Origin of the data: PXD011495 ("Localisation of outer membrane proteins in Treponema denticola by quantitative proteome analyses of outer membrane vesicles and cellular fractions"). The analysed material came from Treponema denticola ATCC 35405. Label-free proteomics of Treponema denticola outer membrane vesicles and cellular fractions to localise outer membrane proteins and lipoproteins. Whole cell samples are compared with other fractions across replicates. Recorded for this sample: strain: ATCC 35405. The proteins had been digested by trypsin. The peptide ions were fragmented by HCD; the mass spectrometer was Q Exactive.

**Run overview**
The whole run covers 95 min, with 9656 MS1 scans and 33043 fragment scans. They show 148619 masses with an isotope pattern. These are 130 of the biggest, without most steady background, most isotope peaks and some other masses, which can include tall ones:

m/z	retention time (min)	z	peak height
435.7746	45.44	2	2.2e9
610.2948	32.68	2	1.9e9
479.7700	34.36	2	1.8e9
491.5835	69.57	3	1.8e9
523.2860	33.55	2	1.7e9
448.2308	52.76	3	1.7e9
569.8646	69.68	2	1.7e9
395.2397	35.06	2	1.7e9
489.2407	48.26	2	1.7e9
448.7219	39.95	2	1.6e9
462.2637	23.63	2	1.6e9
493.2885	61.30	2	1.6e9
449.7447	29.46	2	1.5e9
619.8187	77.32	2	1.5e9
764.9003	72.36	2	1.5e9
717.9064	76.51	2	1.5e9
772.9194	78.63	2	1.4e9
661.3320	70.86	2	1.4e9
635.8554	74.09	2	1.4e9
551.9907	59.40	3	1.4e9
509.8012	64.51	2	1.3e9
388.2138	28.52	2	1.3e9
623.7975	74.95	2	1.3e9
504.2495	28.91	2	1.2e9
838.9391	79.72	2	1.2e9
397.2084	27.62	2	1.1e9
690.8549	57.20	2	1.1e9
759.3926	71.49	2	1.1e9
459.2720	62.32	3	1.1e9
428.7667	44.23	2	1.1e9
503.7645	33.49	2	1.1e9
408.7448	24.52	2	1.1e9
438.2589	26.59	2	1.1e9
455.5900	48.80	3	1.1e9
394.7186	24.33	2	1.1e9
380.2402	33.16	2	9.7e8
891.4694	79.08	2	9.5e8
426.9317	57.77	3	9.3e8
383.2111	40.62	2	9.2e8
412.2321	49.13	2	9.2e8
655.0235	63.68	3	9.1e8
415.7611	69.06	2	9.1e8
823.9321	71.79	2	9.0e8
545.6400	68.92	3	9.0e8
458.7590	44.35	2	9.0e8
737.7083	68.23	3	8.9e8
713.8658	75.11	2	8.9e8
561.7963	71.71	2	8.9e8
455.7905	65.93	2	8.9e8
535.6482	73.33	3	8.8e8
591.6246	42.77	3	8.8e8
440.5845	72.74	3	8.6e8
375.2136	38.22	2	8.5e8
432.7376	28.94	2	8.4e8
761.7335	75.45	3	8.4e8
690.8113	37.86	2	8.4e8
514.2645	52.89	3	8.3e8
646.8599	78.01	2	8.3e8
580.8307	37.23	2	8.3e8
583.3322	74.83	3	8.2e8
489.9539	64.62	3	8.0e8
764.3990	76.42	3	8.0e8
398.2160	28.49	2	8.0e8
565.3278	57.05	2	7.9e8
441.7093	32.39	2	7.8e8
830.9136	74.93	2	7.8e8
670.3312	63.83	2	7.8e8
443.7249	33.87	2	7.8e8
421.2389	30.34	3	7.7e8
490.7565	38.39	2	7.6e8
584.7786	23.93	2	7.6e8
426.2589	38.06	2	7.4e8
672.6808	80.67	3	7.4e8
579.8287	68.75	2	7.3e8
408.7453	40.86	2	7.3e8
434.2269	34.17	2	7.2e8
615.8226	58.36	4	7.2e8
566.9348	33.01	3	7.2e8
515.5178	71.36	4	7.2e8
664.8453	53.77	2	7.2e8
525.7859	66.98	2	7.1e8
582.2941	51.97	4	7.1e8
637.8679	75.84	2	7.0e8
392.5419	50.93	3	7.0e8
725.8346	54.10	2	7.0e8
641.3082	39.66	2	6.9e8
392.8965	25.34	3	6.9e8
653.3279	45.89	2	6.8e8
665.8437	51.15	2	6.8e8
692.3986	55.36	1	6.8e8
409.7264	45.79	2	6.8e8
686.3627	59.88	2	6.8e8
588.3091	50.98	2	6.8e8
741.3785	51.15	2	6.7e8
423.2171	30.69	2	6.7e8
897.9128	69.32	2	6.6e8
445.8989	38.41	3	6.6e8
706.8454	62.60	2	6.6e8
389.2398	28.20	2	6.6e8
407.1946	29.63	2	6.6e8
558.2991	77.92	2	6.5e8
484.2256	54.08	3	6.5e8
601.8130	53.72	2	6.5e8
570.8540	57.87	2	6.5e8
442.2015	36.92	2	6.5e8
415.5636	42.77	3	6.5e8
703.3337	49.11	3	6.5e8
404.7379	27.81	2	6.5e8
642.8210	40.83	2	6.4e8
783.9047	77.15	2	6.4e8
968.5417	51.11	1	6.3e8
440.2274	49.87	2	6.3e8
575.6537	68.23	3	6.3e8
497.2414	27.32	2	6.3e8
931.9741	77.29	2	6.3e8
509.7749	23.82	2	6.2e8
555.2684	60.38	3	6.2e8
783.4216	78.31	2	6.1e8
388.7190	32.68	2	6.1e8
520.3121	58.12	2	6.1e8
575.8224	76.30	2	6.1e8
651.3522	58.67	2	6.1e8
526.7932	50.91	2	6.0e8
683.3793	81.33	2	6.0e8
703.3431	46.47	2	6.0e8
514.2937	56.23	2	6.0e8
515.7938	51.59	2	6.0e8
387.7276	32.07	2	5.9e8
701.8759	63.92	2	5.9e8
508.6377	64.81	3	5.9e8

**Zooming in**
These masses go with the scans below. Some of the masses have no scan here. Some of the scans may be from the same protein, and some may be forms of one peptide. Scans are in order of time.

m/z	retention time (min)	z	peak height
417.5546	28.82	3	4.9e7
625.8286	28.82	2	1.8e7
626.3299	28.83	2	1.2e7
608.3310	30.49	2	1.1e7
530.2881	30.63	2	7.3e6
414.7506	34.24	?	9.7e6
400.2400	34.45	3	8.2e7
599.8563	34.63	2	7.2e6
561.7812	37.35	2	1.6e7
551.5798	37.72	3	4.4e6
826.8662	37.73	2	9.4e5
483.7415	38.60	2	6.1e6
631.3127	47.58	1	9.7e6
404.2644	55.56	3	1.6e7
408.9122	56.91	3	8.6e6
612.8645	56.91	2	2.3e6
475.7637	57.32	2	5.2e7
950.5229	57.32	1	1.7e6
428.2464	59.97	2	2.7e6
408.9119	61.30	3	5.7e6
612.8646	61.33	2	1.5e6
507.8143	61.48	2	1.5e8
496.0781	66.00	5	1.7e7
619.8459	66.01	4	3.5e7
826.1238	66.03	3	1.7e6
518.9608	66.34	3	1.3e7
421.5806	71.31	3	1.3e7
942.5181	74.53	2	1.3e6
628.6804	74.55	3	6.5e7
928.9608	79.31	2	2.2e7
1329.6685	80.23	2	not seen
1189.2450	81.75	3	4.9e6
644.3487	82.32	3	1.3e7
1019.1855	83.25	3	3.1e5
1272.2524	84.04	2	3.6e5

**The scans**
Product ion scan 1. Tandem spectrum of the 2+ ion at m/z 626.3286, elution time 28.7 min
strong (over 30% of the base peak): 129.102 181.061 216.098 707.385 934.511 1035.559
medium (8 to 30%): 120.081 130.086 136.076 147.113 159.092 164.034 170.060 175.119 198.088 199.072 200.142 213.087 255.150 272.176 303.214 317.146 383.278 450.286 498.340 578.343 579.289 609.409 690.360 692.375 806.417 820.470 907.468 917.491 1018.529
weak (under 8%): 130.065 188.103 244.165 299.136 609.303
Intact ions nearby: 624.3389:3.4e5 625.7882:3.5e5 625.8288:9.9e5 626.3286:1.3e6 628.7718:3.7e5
Proposed sequence: SQTNIEQFRK picked at isotope +1
Assignment confidence: confident
Fragment annotation: immonium F at 120.081, y1-18 at 129.102, y1-17 at 130.086, y1 at 147.113, a2 at 188.103, b2-18 at 198.088, b2-17 at 199.072, b2 at 216.098, b3-18 at 299.136, y2 at 303.214, b3 at 317.146, y3 at 450.286, y4 at 578.343, y5-17 at 690.360, y5 at 707.385, y6 at 820.470, y7-17 at 917.491, y7 at 934.511, y8-17 at 1018.529, y8 at 1035.559

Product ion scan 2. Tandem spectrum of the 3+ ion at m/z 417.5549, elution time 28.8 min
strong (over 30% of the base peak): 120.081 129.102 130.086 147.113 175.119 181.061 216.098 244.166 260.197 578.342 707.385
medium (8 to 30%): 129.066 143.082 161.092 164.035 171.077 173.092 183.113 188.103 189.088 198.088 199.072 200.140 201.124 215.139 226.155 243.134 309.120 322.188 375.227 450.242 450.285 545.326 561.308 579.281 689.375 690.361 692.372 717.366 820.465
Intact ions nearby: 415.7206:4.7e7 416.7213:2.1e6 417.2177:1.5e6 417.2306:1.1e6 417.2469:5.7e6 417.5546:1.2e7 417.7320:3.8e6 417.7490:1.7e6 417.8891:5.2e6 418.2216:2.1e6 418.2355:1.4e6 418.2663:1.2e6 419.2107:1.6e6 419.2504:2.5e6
Proposed sequence: SQTNIEQFRK
Assignment confidence: confident
Fragment annotation: immonium F at 120.081, y1-18 at 129.102, y1-17 at 130.086, y1 at 147.113, a2 at 188.103, b2-18 at 198.088, b2-17 at 199.072, internal IE-28 at 215.139, b2 at 216.098, internal IE at 243.134, y3 at 450.285, y4 at 578.342, y5-18 at 689.375, y5-17 at 690.361, y5 at 707.385, y6 at 820.465

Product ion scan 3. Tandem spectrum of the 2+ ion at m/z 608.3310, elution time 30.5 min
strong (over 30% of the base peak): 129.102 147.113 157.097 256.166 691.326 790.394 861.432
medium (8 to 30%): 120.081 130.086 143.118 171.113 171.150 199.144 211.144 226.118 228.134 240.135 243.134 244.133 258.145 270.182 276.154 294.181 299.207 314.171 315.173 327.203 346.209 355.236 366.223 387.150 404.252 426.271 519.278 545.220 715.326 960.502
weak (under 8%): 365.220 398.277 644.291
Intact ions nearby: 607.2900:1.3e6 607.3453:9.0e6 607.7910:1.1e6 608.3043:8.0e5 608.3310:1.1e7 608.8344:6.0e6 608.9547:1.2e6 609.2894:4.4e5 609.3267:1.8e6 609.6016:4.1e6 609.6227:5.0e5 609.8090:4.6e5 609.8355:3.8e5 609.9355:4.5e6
Proposed sequence: GVVVAVGDDKEK
Assignment confidence: confident
Fragment annotation: a2 at 129.102, y1-17 at 130.086, internal VA-28 at 143.118, y1 at 147.113, b2 at 157.097, internal VA at 171.113, internal VV-28 at 171.150, internal VV at 199.144, internal AVG at 228.134, b3 at 256.166, y2-18 at 258.145, internal VVA at 270.182, y2 at 276.154, internal VAVG at 327.203, b4 at 355.236, internal VGDD at 387.150, a5 at 398.277, y3 at 404.252, b5 at 426.271, y4 at 519.278, y6 at 691.326, y7 at 790.394, y8 at 861.432, y9 at 960.502

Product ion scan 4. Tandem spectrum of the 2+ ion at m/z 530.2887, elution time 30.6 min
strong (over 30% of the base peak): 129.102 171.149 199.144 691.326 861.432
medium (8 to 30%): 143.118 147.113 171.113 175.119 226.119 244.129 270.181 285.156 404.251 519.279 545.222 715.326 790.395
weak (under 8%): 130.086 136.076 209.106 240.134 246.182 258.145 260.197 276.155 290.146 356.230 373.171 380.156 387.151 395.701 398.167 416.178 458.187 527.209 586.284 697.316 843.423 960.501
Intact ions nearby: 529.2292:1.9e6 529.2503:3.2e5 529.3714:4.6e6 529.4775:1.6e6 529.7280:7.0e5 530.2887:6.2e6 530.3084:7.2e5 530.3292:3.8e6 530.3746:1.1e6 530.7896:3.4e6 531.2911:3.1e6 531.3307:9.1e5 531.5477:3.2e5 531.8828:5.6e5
Compared with scan 3, this peptide measures about 156.08 Da lighter. Shared peaks include scan 3's y1, y2, y3, y4, y6, y7, y8 and y9. Shifted by that mass: scan 3's b5 to 270.181 (b3 here).
Proposed sequence: VVAVGDDKEK
Assignment confidence: confident
Fragment annotation: y1-18 at 129.102, y1-17 at 130.086, internal VA-28 at 143.118, y1 at 147.113, internal VA at 171.113, a2 at 171.149, b2 at 199.144, internal DK at 244.129, y2-18 at 258.145, b3 at 270.181, y2 at 276.155, internal DKE at 373.171, internal VGDD at 387.151, y7(2+) at 395.701, y3 at 404.251, internal GDDK at 416.178, y4 at 519.279, y6 at 691.326, y7 at 790.395, y8-18 at 843.423, y8 at 861.432, y9 at 960.501

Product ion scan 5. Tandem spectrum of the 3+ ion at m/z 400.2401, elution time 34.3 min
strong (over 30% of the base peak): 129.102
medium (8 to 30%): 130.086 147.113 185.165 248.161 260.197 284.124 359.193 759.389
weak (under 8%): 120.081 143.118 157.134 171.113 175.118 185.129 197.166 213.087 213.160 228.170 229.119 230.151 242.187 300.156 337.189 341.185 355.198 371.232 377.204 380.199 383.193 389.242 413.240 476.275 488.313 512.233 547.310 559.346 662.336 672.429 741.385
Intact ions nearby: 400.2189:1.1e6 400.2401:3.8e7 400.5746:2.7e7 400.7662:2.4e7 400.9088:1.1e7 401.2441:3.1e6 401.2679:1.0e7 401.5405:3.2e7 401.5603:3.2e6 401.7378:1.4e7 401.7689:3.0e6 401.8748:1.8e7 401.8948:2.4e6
Proposed sequence: VLVKPDAVETK
Assignment confidence: confident
Fragment annotation: y1-18 at 129.102, y1-17 at 130.086, y1 at 147.113, a2 at 185.165, b2 at 213.160, y2-18 at 230.151, y2 at 248.161, internal PDA at 284.124, internal AVE at 300.156, internal KPD at 341.185, y3-18 at 359.193, y3 at 377.204, y7(2+) at 380.199, internal PDAV at 383.193, y4 at 476.275, internal PDAVE at 512.233, y5 at 547.310, y6 at 662.336, y7-18 at 741.385, y7 at 759.389

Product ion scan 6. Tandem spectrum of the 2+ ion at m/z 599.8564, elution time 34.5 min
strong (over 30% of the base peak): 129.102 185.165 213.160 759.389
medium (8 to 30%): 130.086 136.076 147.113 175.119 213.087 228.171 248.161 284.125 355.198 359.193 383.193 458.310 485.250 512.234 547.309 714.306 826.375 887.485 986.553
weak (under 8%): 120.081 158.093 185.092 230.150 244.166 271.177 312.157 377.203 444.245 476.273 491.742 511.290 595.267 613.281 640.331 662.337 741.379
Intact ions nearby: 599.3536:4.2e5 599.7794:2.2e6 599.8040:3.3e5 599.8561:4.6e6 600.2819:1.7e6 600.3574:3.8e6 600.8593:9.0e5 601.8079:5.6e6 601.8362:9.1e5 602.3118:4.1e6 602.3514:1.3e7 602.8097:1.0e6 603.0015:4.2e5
The same neutral mass as scan 5, in a different charge state and at about the same time. The peaks in common include that scan's b2, y1, y2, y3, y4, y5, y6 and y7.
Proposed sequence: VLVKPDAVETK
Assignment confidence: confident
Fragment annotation: y1-18 at 129.102, y1-17 at 130.086, y1 at 147.113, internal PD-28 at 185.092, a2 at 185.165, internal PD at 213.087, b2 at 213.160, internal VK at 228.171, y2-18 at 230.150, y2 at 248.161, internal PDA at 284.125, y3-18 at 359.193, y3 at 377.203, internal PDAV at 383.193, y8(2+) at 444.245, y4 at 476.273, internal PDAVE at 512.234, y5 at 547.309, internal PDAVET at 613.281, y6 at 662.337, y7-18 at 741.379, y7 at 759.389, y8 at 887.485, y9 at 986.553

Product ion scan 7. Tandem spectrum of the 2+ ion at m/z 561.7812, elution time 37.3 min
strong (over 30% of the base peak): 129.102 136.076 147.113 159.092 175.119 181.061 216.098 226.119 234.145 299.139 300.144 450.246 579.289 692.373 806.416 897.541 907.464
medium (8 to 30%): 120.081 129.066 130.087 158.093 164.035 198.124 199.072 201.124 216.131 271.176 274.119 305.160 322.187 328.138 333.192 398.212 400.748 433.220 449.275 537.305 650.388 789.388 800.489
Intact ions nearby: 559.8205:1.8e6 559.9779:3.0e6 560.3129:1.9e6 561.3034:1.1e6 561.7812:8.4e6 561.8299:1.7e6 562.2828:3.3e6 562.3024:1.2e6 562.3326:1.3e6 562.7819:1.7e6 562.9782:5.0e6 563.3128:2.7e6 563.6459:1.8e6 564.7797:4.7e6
Compared with scan 2, this peptide measures about 128.10 Da lighter. The peaks in common include that scan's b2. Moved by the same mass: that scan's y3 to 322.187 (y2 here), y4 to 450.246 (y3 here), y5 to 579.289 (y4 here), y6 to 692.373 (y5 here).
Proposed sequence: SQTNIEQFR
Assignment confidence: confident
Fragment annotation: immonium F at 120.081, y1-17 at 158.093, y1 at 175.119, b2-17 at 199.072, b2 at 216.098, b3-18 at 299.139, y2-17 at 305.160, y2 at 322.187, y3-17 at 433.220, y3 at 450.246, y4 at 579.289, y5 at 692.373, y6-17 at 789.388, y6 at 806.416, y7 at 907.464

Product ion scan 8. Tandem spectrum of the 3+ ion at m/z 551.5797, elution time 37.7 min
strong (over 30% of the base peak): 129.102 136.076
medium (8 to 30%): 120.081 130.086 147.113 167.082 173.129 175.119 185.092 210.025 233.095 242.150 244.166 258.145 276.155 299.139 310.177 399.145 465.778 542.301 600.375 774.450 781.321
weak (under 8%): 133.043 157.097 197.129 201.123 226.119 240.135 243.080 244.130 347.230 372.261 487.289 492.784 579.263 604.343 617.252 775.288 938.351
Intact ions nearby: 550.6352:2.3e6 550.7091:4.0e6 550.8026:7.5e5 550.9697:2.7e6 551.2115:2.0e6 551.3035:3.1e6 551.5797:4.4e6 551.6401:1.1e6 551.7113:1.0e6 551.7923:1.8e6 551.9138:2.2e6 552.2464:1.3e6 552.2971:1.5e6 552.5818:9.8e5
Proposed sequence: GVC[+57.0215]THFAVSDSTDEK
Assignment confidence: probable
Fragment annotation: immonium F at 120.081, a2 at 129.102, y1-17 at 130.086, immonium C(cam) at 133.043, y1 at 147.113, b2 at 157.097, y2-18 at 258.145, y2 at 276.155, internal C[+57.0215]TH at 399.145, y5 at 579.263, y7 at 781.321

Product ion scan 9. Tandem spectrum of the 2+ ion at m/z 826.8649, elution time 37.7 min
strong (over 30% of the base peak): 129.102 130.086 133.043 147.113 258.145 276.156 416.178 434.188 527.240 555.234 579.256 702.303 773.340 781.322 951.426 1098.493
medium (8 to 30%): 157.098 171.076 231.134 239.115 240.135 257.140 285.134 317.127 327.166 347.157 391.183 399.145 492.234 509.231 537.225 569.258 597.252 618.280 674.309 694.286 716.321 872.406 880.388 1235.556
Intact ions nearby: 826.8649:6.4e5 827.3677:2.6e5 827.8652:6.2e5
The same neutral mass as scan 8, in a different charge state and at about the same time. The peaks in common include scan 8's b2, y1, y2, y5 and y7.
Proposed sequence: GVC[+57.0215]THFAVSDSTDEK
Assignment confidence: confident
Fragment annotation: a2 at 129.102, y1-17 at 130.086, immonium C(cam) at 133.043, y1 at 147.113, b2 at 157.098, internal TH at 239.115, internal HF-28 at 257.140, y2-18 at 258.145, y2 at 276.156, internal HF at 285.134, b3 at 317.127, y3 at 391.183, internal C[+57.0215]TH at 399.145, y4 at 492.234, a5 at 527.240, b5-18 at 537.225, b5 at 555.234, y5 at 579.256, y11(2+) at 618.280, a6 at 674.309, y6 at 694.286, b6 at 702.303, b7 at 773.340, y7 at 781.322, b8 at 872.406, y8 at 880.388, y9 at 951.426, y10 at 1098.493, y11 at 1235.556

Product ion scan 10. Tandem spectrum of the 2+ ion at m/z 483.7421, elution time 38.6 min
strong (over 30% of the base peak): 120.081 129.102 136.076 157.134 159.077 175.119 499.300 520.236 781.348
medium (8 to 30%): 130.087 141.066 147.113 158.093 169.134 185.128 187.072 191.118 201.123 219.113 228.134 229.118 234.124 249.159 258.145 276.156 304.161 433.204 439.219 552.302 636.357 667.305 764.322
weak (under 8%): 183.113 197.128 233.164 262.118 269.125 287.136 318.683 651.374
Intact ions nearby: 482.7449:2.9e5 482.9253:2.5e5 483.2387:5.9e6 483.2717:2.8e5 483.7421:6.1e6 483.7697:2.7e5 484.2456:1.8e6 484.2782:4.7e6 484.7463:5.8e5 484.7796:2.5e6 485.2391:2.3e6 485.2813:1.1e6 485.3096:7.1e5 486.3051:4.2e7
Proposed sequence: DAEVLYEK
Assignment confidence: confident
Fragment annotation: y1-18 at 129.102, y1-17 at 130.087, immonium Y at 136.076, y1 at 147.113, a2 at 159.077, b2 at 187.072, y2-18 at 258.145, y2 at 276.156, y3 at 439.219, y4 at 552.302, y5 at 651.374
Another precursor seems to contribute: ALNFSEER, charge 2, m/z 483.24; its peaks: y1 at 175.119, b2 at 185.128, y2 at 304.161, y3 at 433.204, y4 at 520.236, y5 at 667.305, y6 at 781.348

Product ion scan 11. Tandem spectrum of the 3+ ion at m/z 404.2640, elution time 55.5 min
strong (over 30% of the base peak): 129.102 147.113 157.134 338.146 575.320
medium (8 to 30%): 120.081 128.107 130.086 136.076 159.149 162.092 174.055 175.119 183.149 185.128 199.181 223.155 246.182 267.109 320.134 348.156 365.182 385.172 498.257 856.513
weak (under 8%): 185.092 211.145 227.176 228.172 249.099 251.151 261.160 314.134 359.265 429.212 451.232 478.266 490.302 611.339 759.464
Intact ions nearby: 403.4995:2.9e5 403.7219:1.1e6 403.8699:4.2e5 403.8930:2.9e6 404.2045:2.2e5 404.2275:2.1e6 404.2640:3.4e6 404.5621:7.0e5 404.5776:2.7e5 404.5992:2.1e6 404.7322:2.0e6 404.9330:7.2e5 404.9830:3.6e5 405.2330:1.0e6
Proposed sequence: LIKPSEALLVK
Assignment confidence: confident
Fragment annotation: y1-18 at 129.102, y1-17 at 130.086, y1 at 147.113, a2 at 199.181, b2 at 227.176, y2-18 at 228.172, y2 at 246.182, y3 at 359.265, y7 at 759.464, y8 at 856.513

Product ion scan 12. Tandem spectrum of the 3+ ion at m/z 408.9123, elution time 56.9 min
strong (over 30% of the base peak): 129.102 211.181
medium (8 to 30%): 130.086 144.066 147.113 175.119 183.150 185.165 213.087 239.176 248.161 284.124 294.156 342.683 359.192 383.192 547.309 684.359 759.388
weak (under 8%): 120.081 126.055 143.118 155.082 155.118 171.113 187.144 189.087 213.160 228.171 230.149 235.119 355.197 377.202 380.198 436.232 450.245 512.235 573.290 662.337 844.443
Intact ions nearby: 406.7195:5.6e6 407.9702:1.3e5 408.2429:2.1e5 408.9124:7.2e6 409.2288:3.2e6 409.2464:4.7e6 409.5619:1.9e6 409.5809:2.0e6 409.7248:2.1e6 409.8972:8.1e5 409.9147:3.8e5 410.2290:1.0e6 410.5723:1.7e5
Relative to scan 5, the neutral mass is about 26.02 Da heavier. Shared peaks include scan 5's y1, y2, y3, y5, y6, y7 and y7(2+). Shifted by that mass: that scan's b2 to 239.176.
Proposed sequence: [+26.0157]-VLVKPDAVETK
Assignment confidence: probable
Fragment annotation: y1-18 at 129.102, y1-17 at 130.086, y1 at 147.113, a2 at 211.181, y2-18 at 230.149, b2 at 239.176, y2 at 248.161, internal PDA at 284.124, y3-18 at 359.192, y3 at 377.202, y7(2+) at 380.198, internal PDAV at 383.192, internal PDAVE at 512.235, y5 at 547.309, y6 at 662.337, y7 at 759.388

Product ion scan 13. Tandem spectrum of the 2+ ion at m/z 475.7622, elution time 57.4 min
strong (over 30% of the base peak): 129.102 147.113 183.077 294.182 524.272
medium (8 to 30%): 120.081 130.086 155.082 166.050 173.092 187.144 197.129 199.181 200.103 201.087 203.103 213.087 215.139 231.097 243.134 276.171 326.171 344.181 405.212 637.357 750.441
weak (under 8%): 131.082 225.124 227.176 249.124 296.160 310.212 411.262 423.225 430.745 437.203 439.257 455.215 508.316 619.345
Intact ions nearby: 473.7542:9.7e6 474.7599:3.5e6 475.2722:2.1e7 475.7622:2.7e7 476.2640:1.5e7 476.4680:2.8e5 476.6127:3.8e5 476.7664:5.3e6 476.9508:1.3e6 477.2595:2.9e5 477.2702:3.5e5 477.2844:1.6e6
Proposed sequence: EALITEFK
Assignment confidence: confident
Fragment annotation: immonium F at 120.081, y1-18 at 129.102, y1-17 at 130.086, y1 at 147.113, a2 at 173.092, b2-18 at 183.077, internal IT-28 at 187.144, internal IT-18 at 197.129, internal LI-28 at 199.181, b2 at 201.087, internal TE-28 at 203.103, internal TE-18 at 213.087, internal IT at 215.139, internal LI at 227.176, internal TE at 231.097, y2-18 at 276.171, y2 at 294.182, b3-18 at 296.160, internal ITE-18 at 326.171, internal ITE at 344.181, y3-18 at 405.212, y3 at 423.225, y4 at 524.272, y5-18 at 619.345, y5 at 637.357, y6 at 750.441

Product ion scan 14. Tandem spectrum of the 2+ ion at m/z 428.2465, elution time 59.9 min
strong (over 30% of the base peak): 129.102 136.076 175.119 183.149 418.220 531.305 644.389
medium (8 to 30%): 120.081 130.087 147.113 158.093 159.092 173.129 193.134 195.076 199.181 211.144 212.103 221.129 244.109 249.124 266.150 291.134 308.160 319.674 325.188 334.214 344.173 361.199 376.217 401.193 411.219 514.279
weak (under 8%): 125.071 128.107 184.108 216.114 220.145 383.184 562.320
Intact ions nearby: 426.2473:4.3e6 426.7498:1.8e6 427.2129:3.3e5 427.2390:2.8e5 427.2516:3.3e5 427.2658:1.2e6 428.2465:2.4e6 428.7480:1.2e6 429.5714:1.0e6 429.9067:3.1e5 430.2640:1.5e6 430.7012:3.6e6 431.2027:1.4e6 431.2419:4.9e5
Proposed sequence: NPLLGWR
Assignment confidence: confident
Fragment annotation: y1-17 at 158.093, immonium W at 159.092, y1 at 175.119, internal PL-28 at 183.149, a2 at 184.108, b2-17 at 195.076, internal PL at 211.144, b2 at 212.103, internal GW-28 at 216.114, internal GW at 244.109, b3-17 at 308.160, b3 at 325.188, y2-17 at 344.173, y2 at 361.199, y3-17 at 401.193, y3 at 418.220, y4-17 at 514.279, y4 at 531.305, y5 at 644.389

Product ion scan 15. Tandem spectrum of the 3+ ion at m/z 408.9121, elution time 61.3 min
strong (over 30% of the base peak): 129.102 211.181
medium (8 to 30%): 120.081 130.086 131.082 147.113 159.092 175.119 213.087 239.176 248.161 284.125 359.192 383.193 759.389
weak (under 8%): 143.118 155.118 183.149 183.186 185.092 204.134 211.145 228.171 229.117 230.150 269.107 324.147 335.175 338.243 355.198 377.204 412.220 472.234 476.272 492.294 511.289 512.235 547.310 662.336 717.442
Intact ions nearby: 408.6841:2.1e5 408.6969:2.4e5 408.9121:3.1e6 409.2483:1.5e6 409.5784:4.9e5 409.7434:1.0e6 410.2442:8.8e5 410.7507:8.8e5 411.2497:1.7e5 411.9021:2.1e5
Same precursor as scan 12, but 4 min later. Recurring here: that scan's b2, y1, y2, y3, y5, y6 and y7.
Proposed sequence: [+26.0157]-VLVKPDAVETK
Assignment confidence: probable
Fragment annotation: y1-18 at 129.102, y1-17 at 130.086, y1 at 147.113, internal PD-28 at 185.092, a2 at 211.181, internal PD at 213.087, internal VK at 228.171, internal VE at 229.117, y2-18 at 230.150, b2 at 239.176, y2 at 248.161, internal PDA at 284.125, b3 at 338.243, y3-18 at 359.192, y3 at 377.204, internal PDAV at 383.193, internal KPDA at 412.220, y4 at 476.272, internal PDAVE at 512.235, y5 at 547.310, y6 at 662.336, y7 at 759.389

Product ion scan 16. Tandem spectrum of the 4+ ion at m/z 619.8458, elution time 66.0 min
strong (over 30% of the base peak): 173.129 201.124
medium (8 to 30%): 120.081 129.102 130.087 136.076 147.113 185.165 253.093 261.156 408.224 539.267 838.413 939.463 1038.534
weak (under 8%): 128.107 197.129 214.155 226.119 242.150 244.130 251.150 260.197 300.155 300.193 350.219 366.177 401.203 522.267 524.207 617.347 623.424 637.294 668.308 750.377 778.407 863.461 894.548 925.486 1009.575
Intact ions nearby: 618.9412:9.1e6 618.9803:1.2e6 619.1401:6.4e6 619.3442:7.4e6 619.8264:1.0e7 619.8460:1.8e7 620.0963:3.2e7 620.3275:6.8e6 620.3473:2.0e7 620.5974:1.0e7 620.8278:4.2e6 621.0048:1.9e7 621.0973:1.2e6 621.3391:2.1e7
Proposed sequence: VIHDKYAGTQIQIDGVDHLILK
Assignment confidence: probable
Fragment annotation: y1-18 at 129.102, y1-17 at 130.087, immonium Y at 136.076, y1 at 147.113, a2 at 185.165, y2 at 260.197, b3 at 350.219, y11-17(2+) at 617.347, y5 at 623.424, y8 at 894.548, y9 at 1009.575
Another precursor seems to contribute: TVVTGIEMFNK, charge 2, m/z 619.83; its peaks: b2 at 201.124, y2 at 261.156, b3 at 300.193, y3 at 408.224, y4 at 539.267, y5 at 668.308, y7 at 838.413, y8 at 939.463, y9 at 1038.534

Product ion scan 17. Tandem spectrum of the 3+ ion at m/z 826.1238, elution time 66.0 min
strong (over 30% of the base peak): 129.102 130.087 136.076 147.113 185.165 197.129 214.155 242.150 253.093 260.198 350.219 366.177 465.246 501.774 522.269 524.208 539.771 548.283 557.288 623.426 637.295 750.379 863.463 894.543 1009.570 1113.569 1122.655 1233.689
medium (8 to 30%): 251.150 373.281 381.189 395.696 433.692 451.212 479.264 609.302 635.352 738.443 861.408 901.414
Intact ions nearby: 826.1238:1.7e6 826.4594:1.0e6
The same neutral mass as scan 16, in a different charge state and at about the same time. The peaks in common include that scan's b3, y1, y2, y5, y8 and y9.
Proposed sequence: VIHDKYAGTQIQIDGVDHLILK
Assignment confidence: confident
Fragment annotation: y1-18 at 129.102, y1-17 at 130.087, immonium Y at 136.076, y1 at 147.113, a2 at 185.165, internal QI-28 at 214.155, internal QI at 242.150, internal IH at 251.150, internal HD at 253.093, y2 at 260.198, b3 at 350.219, internal IHD at 366.177, y3 at 373.281, internal HDK at 381.189, b4 at 465.246, internal DHLI at 479.264, b10-18(2+) at 548.283, b10(2+) at 557.288, y5 at 623.426, y8 at 894.543, y9 at 1009.570, b10 at 1113.569, y10 at 1122.655, y11-17 at 1233.689

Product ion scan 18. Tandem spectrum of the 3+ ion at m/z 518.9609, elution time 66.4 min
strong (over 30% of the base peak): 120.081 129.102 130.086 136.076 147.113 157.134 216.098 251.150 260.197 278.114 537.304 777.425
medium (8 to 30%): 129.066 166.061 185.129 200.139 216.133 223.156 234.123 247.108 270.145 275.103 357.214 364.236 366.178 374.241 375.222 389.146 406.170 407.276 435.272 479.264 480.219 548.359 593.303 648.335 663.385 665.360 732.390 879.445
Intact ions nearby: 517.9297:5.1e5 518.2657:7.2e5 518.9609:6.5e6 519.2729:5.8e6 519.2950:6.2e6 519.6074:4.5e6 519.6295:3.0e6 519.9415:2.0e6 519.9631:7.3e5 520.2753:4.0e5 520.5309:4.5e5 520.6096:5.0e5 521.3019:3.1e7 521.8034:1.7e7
Proposed sequence: AIIHLDNLQYNIK
Assignment confidence: confident
Fragment annotation: y1-18 at 129.102, y1-17 at 130.086, immonium Y at 136.076, y1 at 147.113, a2 at 157.134, b2 at 185.129, internal IH-28 at 223.156, internal IH at 251.150, y2 at 260.197, internal YN at 278.114, y3-17 at 357.214, internal IIH at 364.236, internal HLD at 366.178, y3 at 374.241, internal QYN at 406.170, a4 at 407.276, b4 at 435.272, internal IHLD at 479.264, internal HLDN at 480.219, y4 at 537.304, b5 at 548.359, b11(2+) at 648.335, b6 at 663.385, y5 at 665.360, b7 at 777.425

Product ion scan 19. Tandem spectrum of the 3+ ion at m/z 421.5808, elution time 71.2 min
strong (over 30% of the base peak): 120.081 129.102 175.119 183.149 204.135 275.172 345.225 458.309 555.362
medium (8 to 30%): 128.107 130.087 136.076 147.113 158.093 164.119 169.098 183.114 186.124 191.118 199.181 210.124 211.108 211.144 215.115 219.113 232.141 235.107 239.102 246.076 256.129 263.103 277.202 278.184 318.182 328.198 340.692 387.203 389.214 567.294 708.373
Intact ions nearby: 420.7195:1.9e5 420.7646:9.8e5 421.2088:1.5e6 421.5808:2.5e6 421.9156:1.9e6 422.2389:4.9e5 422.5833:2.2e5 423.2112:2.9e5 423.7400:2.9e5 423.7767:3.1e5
Proposed sequence: IGKDFFPIIGR
Assignment confidence: confident
Fragment annotation: immonium F at 120.081, y1-17 at 158.093, y1 at 175.119, y2-17 at 215.115, y2 at 232.141, y5(2+) at 278.184, y3-17 at 328.198, y3 at 345.225, y4 at 458.309, y5 at 555.362, b6 at 708.373

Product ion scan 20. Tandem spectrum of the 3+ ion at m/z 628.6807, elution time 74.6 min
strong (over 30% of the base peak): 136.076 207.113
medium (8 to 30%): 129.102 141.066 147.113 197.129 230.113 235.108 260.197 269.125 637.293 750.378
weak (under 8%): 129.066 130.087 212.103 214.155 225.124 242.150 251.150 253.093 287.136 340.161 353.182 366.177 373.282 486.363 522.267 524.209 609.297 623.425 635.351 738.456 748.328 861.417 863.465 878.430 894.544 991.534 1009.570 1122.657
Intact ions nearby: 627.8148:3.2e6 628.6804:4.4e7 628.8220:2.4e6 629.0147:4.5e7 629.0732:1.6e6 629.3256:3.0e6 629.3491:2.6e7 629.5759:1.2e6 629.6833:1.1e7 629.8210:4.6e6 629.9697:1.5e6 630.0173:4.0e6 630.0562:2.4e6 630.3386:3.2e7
Relative to scan 17, this peptide measures about 592.33 Da lighter. Recurring here: scan 17's y1, y2, y3, y5, y8, y9 and y10.
Proposed sequence: YAGTQIQIDGVDHLILK
Assignment confidence: confident
Fragment annotation: internal AG at 129.066, y1-18 at 129.102, y1-17 at 130.087, immonium Y at 136.076, y1 at 147.113, a2 at 207.113, internal TQ-18 at 212.103, internal QI-28 at 214.155, internal TQ at 230.113, b2 at 235.108, internal QI at 242.150, internal HL at 251.150, internal DH at 253.093, y2 at 260.197, internal GTQ-18 at 269.125, internal GTQ at 287.136, internal DHL at 366.177, y3 at 373.282, y4 at 486.363, y5 at 623.425, y6 at 738.456, y8 at 894.544, y9 at 1009.570, y10 at 1122.657

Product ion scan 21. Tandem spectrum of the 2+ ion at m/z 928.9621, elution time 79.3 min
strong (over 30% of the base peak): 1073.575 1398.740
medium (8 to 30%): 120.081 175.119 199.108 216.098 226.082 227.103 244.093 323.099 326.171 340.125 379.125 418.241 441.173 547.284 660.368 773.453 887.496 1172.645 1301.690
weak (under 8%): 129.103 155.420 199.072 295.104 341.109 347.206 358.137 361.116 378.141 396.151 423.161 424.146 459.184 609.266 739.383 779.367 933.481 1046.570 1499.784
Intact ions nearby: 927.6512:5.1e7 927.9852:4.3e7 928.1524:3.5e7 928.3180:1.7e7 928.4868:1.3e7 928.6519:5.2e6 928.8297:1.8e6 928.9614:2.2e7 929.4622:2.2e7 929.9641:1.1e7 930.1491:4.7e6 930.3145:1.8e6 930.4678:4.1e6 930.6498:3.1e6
Proposed sequence: ENNTPEVWNIIEAATR
Assignment confidence: confident
Fragment annotation: y1 at 175.119, internal TP at 199.108, a2 at 216.098, b2-18 at 226.082, internal PE at 227.103, b2 at 244.093, internal PEV at 326.171, b3-18 at 340.125, b3-17 at 341.109, y3 at 347.206, b3 at 358.137, y4 at 418.241, b4-18 at 441.173, b4 at 459.184, y5 at 547.284, y6 at 660.368, internal PEVWNI at 739.383, y7 at 773.453, y8 at 887.496, y9 at 1073.575, y10 at 1172.645, y11 at 1301.690, y12 at 1398.740, y13 at 1499.784

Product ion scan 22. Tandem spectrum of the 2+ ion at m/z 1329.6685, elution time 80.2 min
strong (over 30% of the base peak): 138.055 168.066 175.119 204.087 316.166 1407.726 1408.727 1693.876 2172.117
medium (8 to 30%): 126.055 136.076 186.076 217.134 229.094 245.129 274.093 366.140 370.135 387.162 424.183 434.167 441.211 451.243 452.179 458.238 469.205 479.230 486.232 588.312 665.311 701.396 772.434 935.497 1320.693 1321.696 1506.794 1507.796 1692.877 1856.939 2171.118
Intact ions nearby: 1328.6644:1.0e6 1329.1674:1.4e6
Proposed sequence: no reliable match

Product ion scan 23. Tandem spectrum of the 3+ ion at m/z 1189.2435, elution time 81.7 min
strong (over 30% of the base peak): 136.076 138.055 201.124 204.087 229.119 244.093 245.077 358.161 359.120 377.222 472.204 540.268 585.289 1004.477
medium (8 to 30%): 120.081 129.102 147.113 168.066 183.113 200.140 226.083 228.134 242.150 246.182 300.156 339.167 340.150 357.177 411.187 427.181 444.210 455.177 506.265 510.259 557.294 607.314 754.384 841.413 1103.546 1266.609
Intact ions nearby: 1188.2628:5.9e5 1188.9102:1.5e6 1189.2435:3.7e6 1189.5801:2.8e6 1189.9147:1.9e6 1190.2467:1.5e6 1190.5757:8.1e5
Proposed sequence: IDENIQLDAVEYIESSHTLQYVYSFTEMVK picked at isotope +1
Assignment confidence: probable
Fragment annotation: immonium F at 120.081, y1-18 at 129.102, immonium Y at 136.076, y1 at 147.113, internal NI-28 at 200.140, a2 at 201.124, internal EN-18 at 226.083, internal NI at 228.134, b2 at 229.119, internal IQ at 242.150, internal EN at 244.093, internal DE at 245.077, y2 at 246.182, internal LDA at 300.156, internal ENI-18 at 339.167, b3-18 at 340.150, internal ENI at 357.177, b3 at 358.161, internal DEN at 359.120, y3 at 377.222, a4 at 444.210, b4-17 at 455.177, b4 at 472.204, y4 at 506.265, a5 at 557.294, b5 at 585.289, y5 at 607.314, y6 at 754.384, y7 at 841.413, y8 at 1004.477, y9 at 1103.546, y10 at 1266.609

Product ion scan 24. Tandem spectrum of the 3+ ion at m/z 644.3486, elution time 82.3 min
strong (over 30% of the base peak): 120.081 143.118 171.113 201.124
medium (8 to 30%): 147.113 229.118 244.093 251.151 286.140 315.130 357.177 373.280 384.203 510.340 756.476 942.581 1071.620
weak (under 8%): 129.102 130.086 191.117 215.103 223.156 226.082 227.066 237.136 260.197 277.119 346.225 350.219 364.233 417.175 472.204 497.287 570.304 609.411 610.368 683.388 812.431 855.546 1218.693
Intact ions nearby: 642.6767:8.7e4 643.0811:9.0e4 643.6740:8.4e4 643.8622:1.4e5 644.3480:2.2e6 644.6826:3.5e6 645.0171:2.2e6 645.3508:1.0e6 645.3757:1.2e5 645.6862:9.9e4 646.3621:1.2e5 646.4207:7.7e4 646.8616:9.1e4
Proposed sequence: AVDIQDAFESVFVHLLK
Assignment confidence: confident
Fragment annotation: immonium F at 120.081, y1-18 at 129.102, y1-17 at 130.086, a2 at 143.118, y1 at 147.113, b2 at 171.113, internal DI-28 at 201.124, internal VD at 215.103, internal HL-28 at 223.156, internal DI at 229.118, internal VH at 237.136, internal QD at 244.093, internal HL at 251.151, y2 at 260.197, internal FE at 277.119, b3 at 286.140, internal QDA at 315.130, internal VHL at 350.219, internal DIQ at 357.177, internal HLL at 364.233, y3 at 373.280, internal FVH at 384.203, internal DIQD at 472.204, internal FVHL at 497.287, y4 at 510.340, y5 at 609.411, y6 at 756.476, y7 at 855.546, y8 at 942.581, y9 at 1071.620, y10 at 1218.693

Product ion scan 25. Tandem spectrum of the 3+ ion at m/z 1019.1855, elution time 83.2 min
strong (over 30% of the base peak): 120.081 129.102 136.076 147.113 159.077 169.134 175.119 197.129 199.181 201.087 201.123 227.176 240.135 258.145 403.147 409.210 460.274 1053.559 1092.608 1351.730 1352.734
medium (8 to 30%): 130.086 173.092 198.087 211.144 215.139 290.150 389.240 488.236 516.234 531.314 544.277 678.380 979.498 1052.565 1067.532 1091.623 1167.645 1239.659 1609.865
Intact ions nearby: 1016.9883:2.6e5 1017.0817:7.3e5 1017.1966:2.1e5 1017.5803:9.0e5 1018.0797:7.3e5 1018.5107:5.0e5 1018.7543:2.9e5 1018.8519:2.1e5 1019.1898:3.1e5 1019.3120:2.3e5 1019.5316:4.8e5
Proposed sequence: TGEDIISTHILM[+15.9949]LSDTAFLDSVFAAIEK picked at isotope +2
Assignment confidence: probable
Fragment annotation: immonium F at 120.081, y1-18 at 129.102, y1-17 at 130.086, y1 at 147.113, b2 at 159.077, y2-18 at 258.145, internal FAA at 290.150, y3 at 389.240, b4 at 403.147, y4 at 460.274, a5 at 488.236, b5 at 516.234, y5 at 531.314, y6 at 678.380, y9 at 979.498, b10 at 1067.532, y10 at 1092.608, y11 at 1239.659

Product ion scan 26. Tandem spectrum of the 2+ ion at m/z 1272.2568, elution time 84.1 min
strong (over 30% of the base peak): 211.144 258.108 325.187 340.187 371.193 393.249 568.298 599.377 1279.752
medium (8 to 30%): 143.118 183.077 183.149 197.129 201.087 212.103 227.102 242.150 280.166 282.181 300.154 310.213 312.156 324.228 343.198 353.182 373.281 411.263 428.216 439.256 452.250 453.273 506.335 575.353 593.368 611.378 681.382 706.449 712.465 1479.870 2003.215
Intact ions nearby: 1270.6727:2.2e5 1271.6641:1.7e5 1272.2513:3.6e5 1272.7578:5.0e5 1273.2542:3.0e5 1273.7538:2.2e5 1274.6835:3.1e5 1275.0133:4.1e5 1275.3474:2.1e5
Proposed sequence: EAGIVAPIISLSLPVLEEIPELLK
Assignment confidence: probable
Fragment annotation: b2-18 at 183.077, b2 at 201.087, internal AGI at 242.150, b3 at 258.108, internal API at 282.181, internal LPV at 310.213, internal PII at 324.228, internal EIP at 340.187, a4 at 343.198, b4-18 at 353.182, b4 at 371.193, y3 at 373.281, internal PIIS at 411.263, internal PVLE at 439.256, b5-18 at 452.250, internal IPEL at 453.273, internal PVLEE at 568.298, y5 at 599.377, internal PIISLS at 611.378, internal PVLEEI at 681.382, y6 at 712.465, y11 at 1279.752, y13 at 1479.870, y18 at 2003.215

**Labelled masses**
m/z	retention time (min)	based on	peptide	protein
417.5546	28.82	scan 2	SQTNIEQFRK	Lipoprotein (Q73NG2)
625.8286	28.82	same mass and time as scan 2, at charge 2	SQTNIEQFRK	Lipoprotein (Q73NG2)
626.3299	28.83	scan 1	SQTNIEQFRK picked at isotope +1	Lipoprotein (Q73NG2)
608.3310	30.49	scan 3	GVVVAVGDDKEK	groES
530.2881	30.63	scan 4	VVAVGDDKEK	groES
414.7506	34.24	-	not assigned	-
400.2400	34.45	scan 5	VLVKPDAVETK	groES
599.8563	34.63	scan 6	VLVKPDAVETK	groES
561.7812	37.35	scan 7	SQTNIEQFR	Lipoprotein (Q73NG2)
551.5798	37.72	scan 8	GVC[+57.0215]THFAVSDSTDEK	alr
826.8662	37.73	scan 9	GVC[+57.0215]THFAVSDSTDEK	alr
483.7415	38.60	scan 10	DAEVLYEK	ptsI
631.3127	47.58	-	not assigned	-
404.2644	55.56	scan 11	LIKPSEALLVK	ptsI
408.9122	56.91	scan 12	[+26.0157]-VLVKPDAVETK	groES
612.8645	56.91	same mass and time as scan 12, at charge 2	[+26.0157]-VLVKPDAVETK	groES
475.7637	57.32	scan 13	EALITEFK	Lipoprotein (Q73NG2)
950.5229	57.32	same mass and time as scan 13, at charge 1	EALITEFK	Lipoprotein (Q73NG2)
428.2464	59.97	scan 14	NPLLGWR	ptsI
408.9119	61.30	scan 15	[+26.0157]-VLVKPDAVETK	groES
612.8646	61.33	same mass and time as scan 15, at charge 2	[+26.0157]-VLVKPDAVETK	groES
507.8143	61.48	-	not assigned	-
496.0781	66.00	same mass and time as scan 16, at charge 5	VIHDKYAGTQIQIDGVDHLILK	groES
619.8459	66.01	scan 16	VIHDKYAGTQIQIDGVDHLILK	groES
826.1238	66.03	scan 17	VIHDKYAGTQIQIDGVDHLILK	groES
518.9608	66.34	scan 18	AIIHLDNLQYNIK	alr
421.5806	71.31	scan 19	IGKDFFPIIGR	alr
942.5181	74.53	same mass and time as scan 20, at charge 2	YAGTQIQIDGVDHLILK	groES
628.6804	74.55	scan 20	YAGTQIQIDGVDHLILK	groES
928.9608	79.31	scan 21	ENNTPEVWNIIEAATR	Lipoprotein (Q73NG2)
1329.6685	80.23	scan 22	not assigned	-
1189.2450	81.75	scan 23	IDENIQLDAVEYIESSHTLQYVYSFTEMVK picked at isotope +1	Lipoprotein (Q73NG2)
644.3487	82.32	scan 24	AVDIQDAFESVFVHLLK	ptsI
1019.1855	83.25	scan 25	TGEDIISTHILM[+15.9949]LSDTAFLDSVFAAIEK picked at isotope +2	ptsI
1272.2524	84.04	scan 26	EAGIVAPIISLSLPVLEEIPELLK	alr

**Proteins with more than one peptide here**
- Scans 1, 2, 7, 13, 21 and 23: 5 peptides of Lipoprotein (TDE_1191, Q73NG2). These scans cover residues 51-114 of its 141 residues.
- Scans 3, 4, 5, 6, 12, 15, 16, 17 and 20: 5 peptides of Co-chaperonin GroES (groES, Q73P65). These scans cover residues 10-20, 38-49 and 58-79 of its 88 residues.
- Scans 8, 9, 18, 19 and 26: 4 peptides of Alanine racemase (alr, Q73NQ7). These scans cover residues 6-18, 71-94, 158-172 and 299-309 of its 379 residues.
- Scans 10, 11, 14, 24 and 25: 5 peptides of Phosphoenolpyruvate-protein phosphotransferase (ptsI, Q73RK4). These scans cover residues 75-102, 134-150, 171-181, 366-372 and 562-569 of its 594 residues.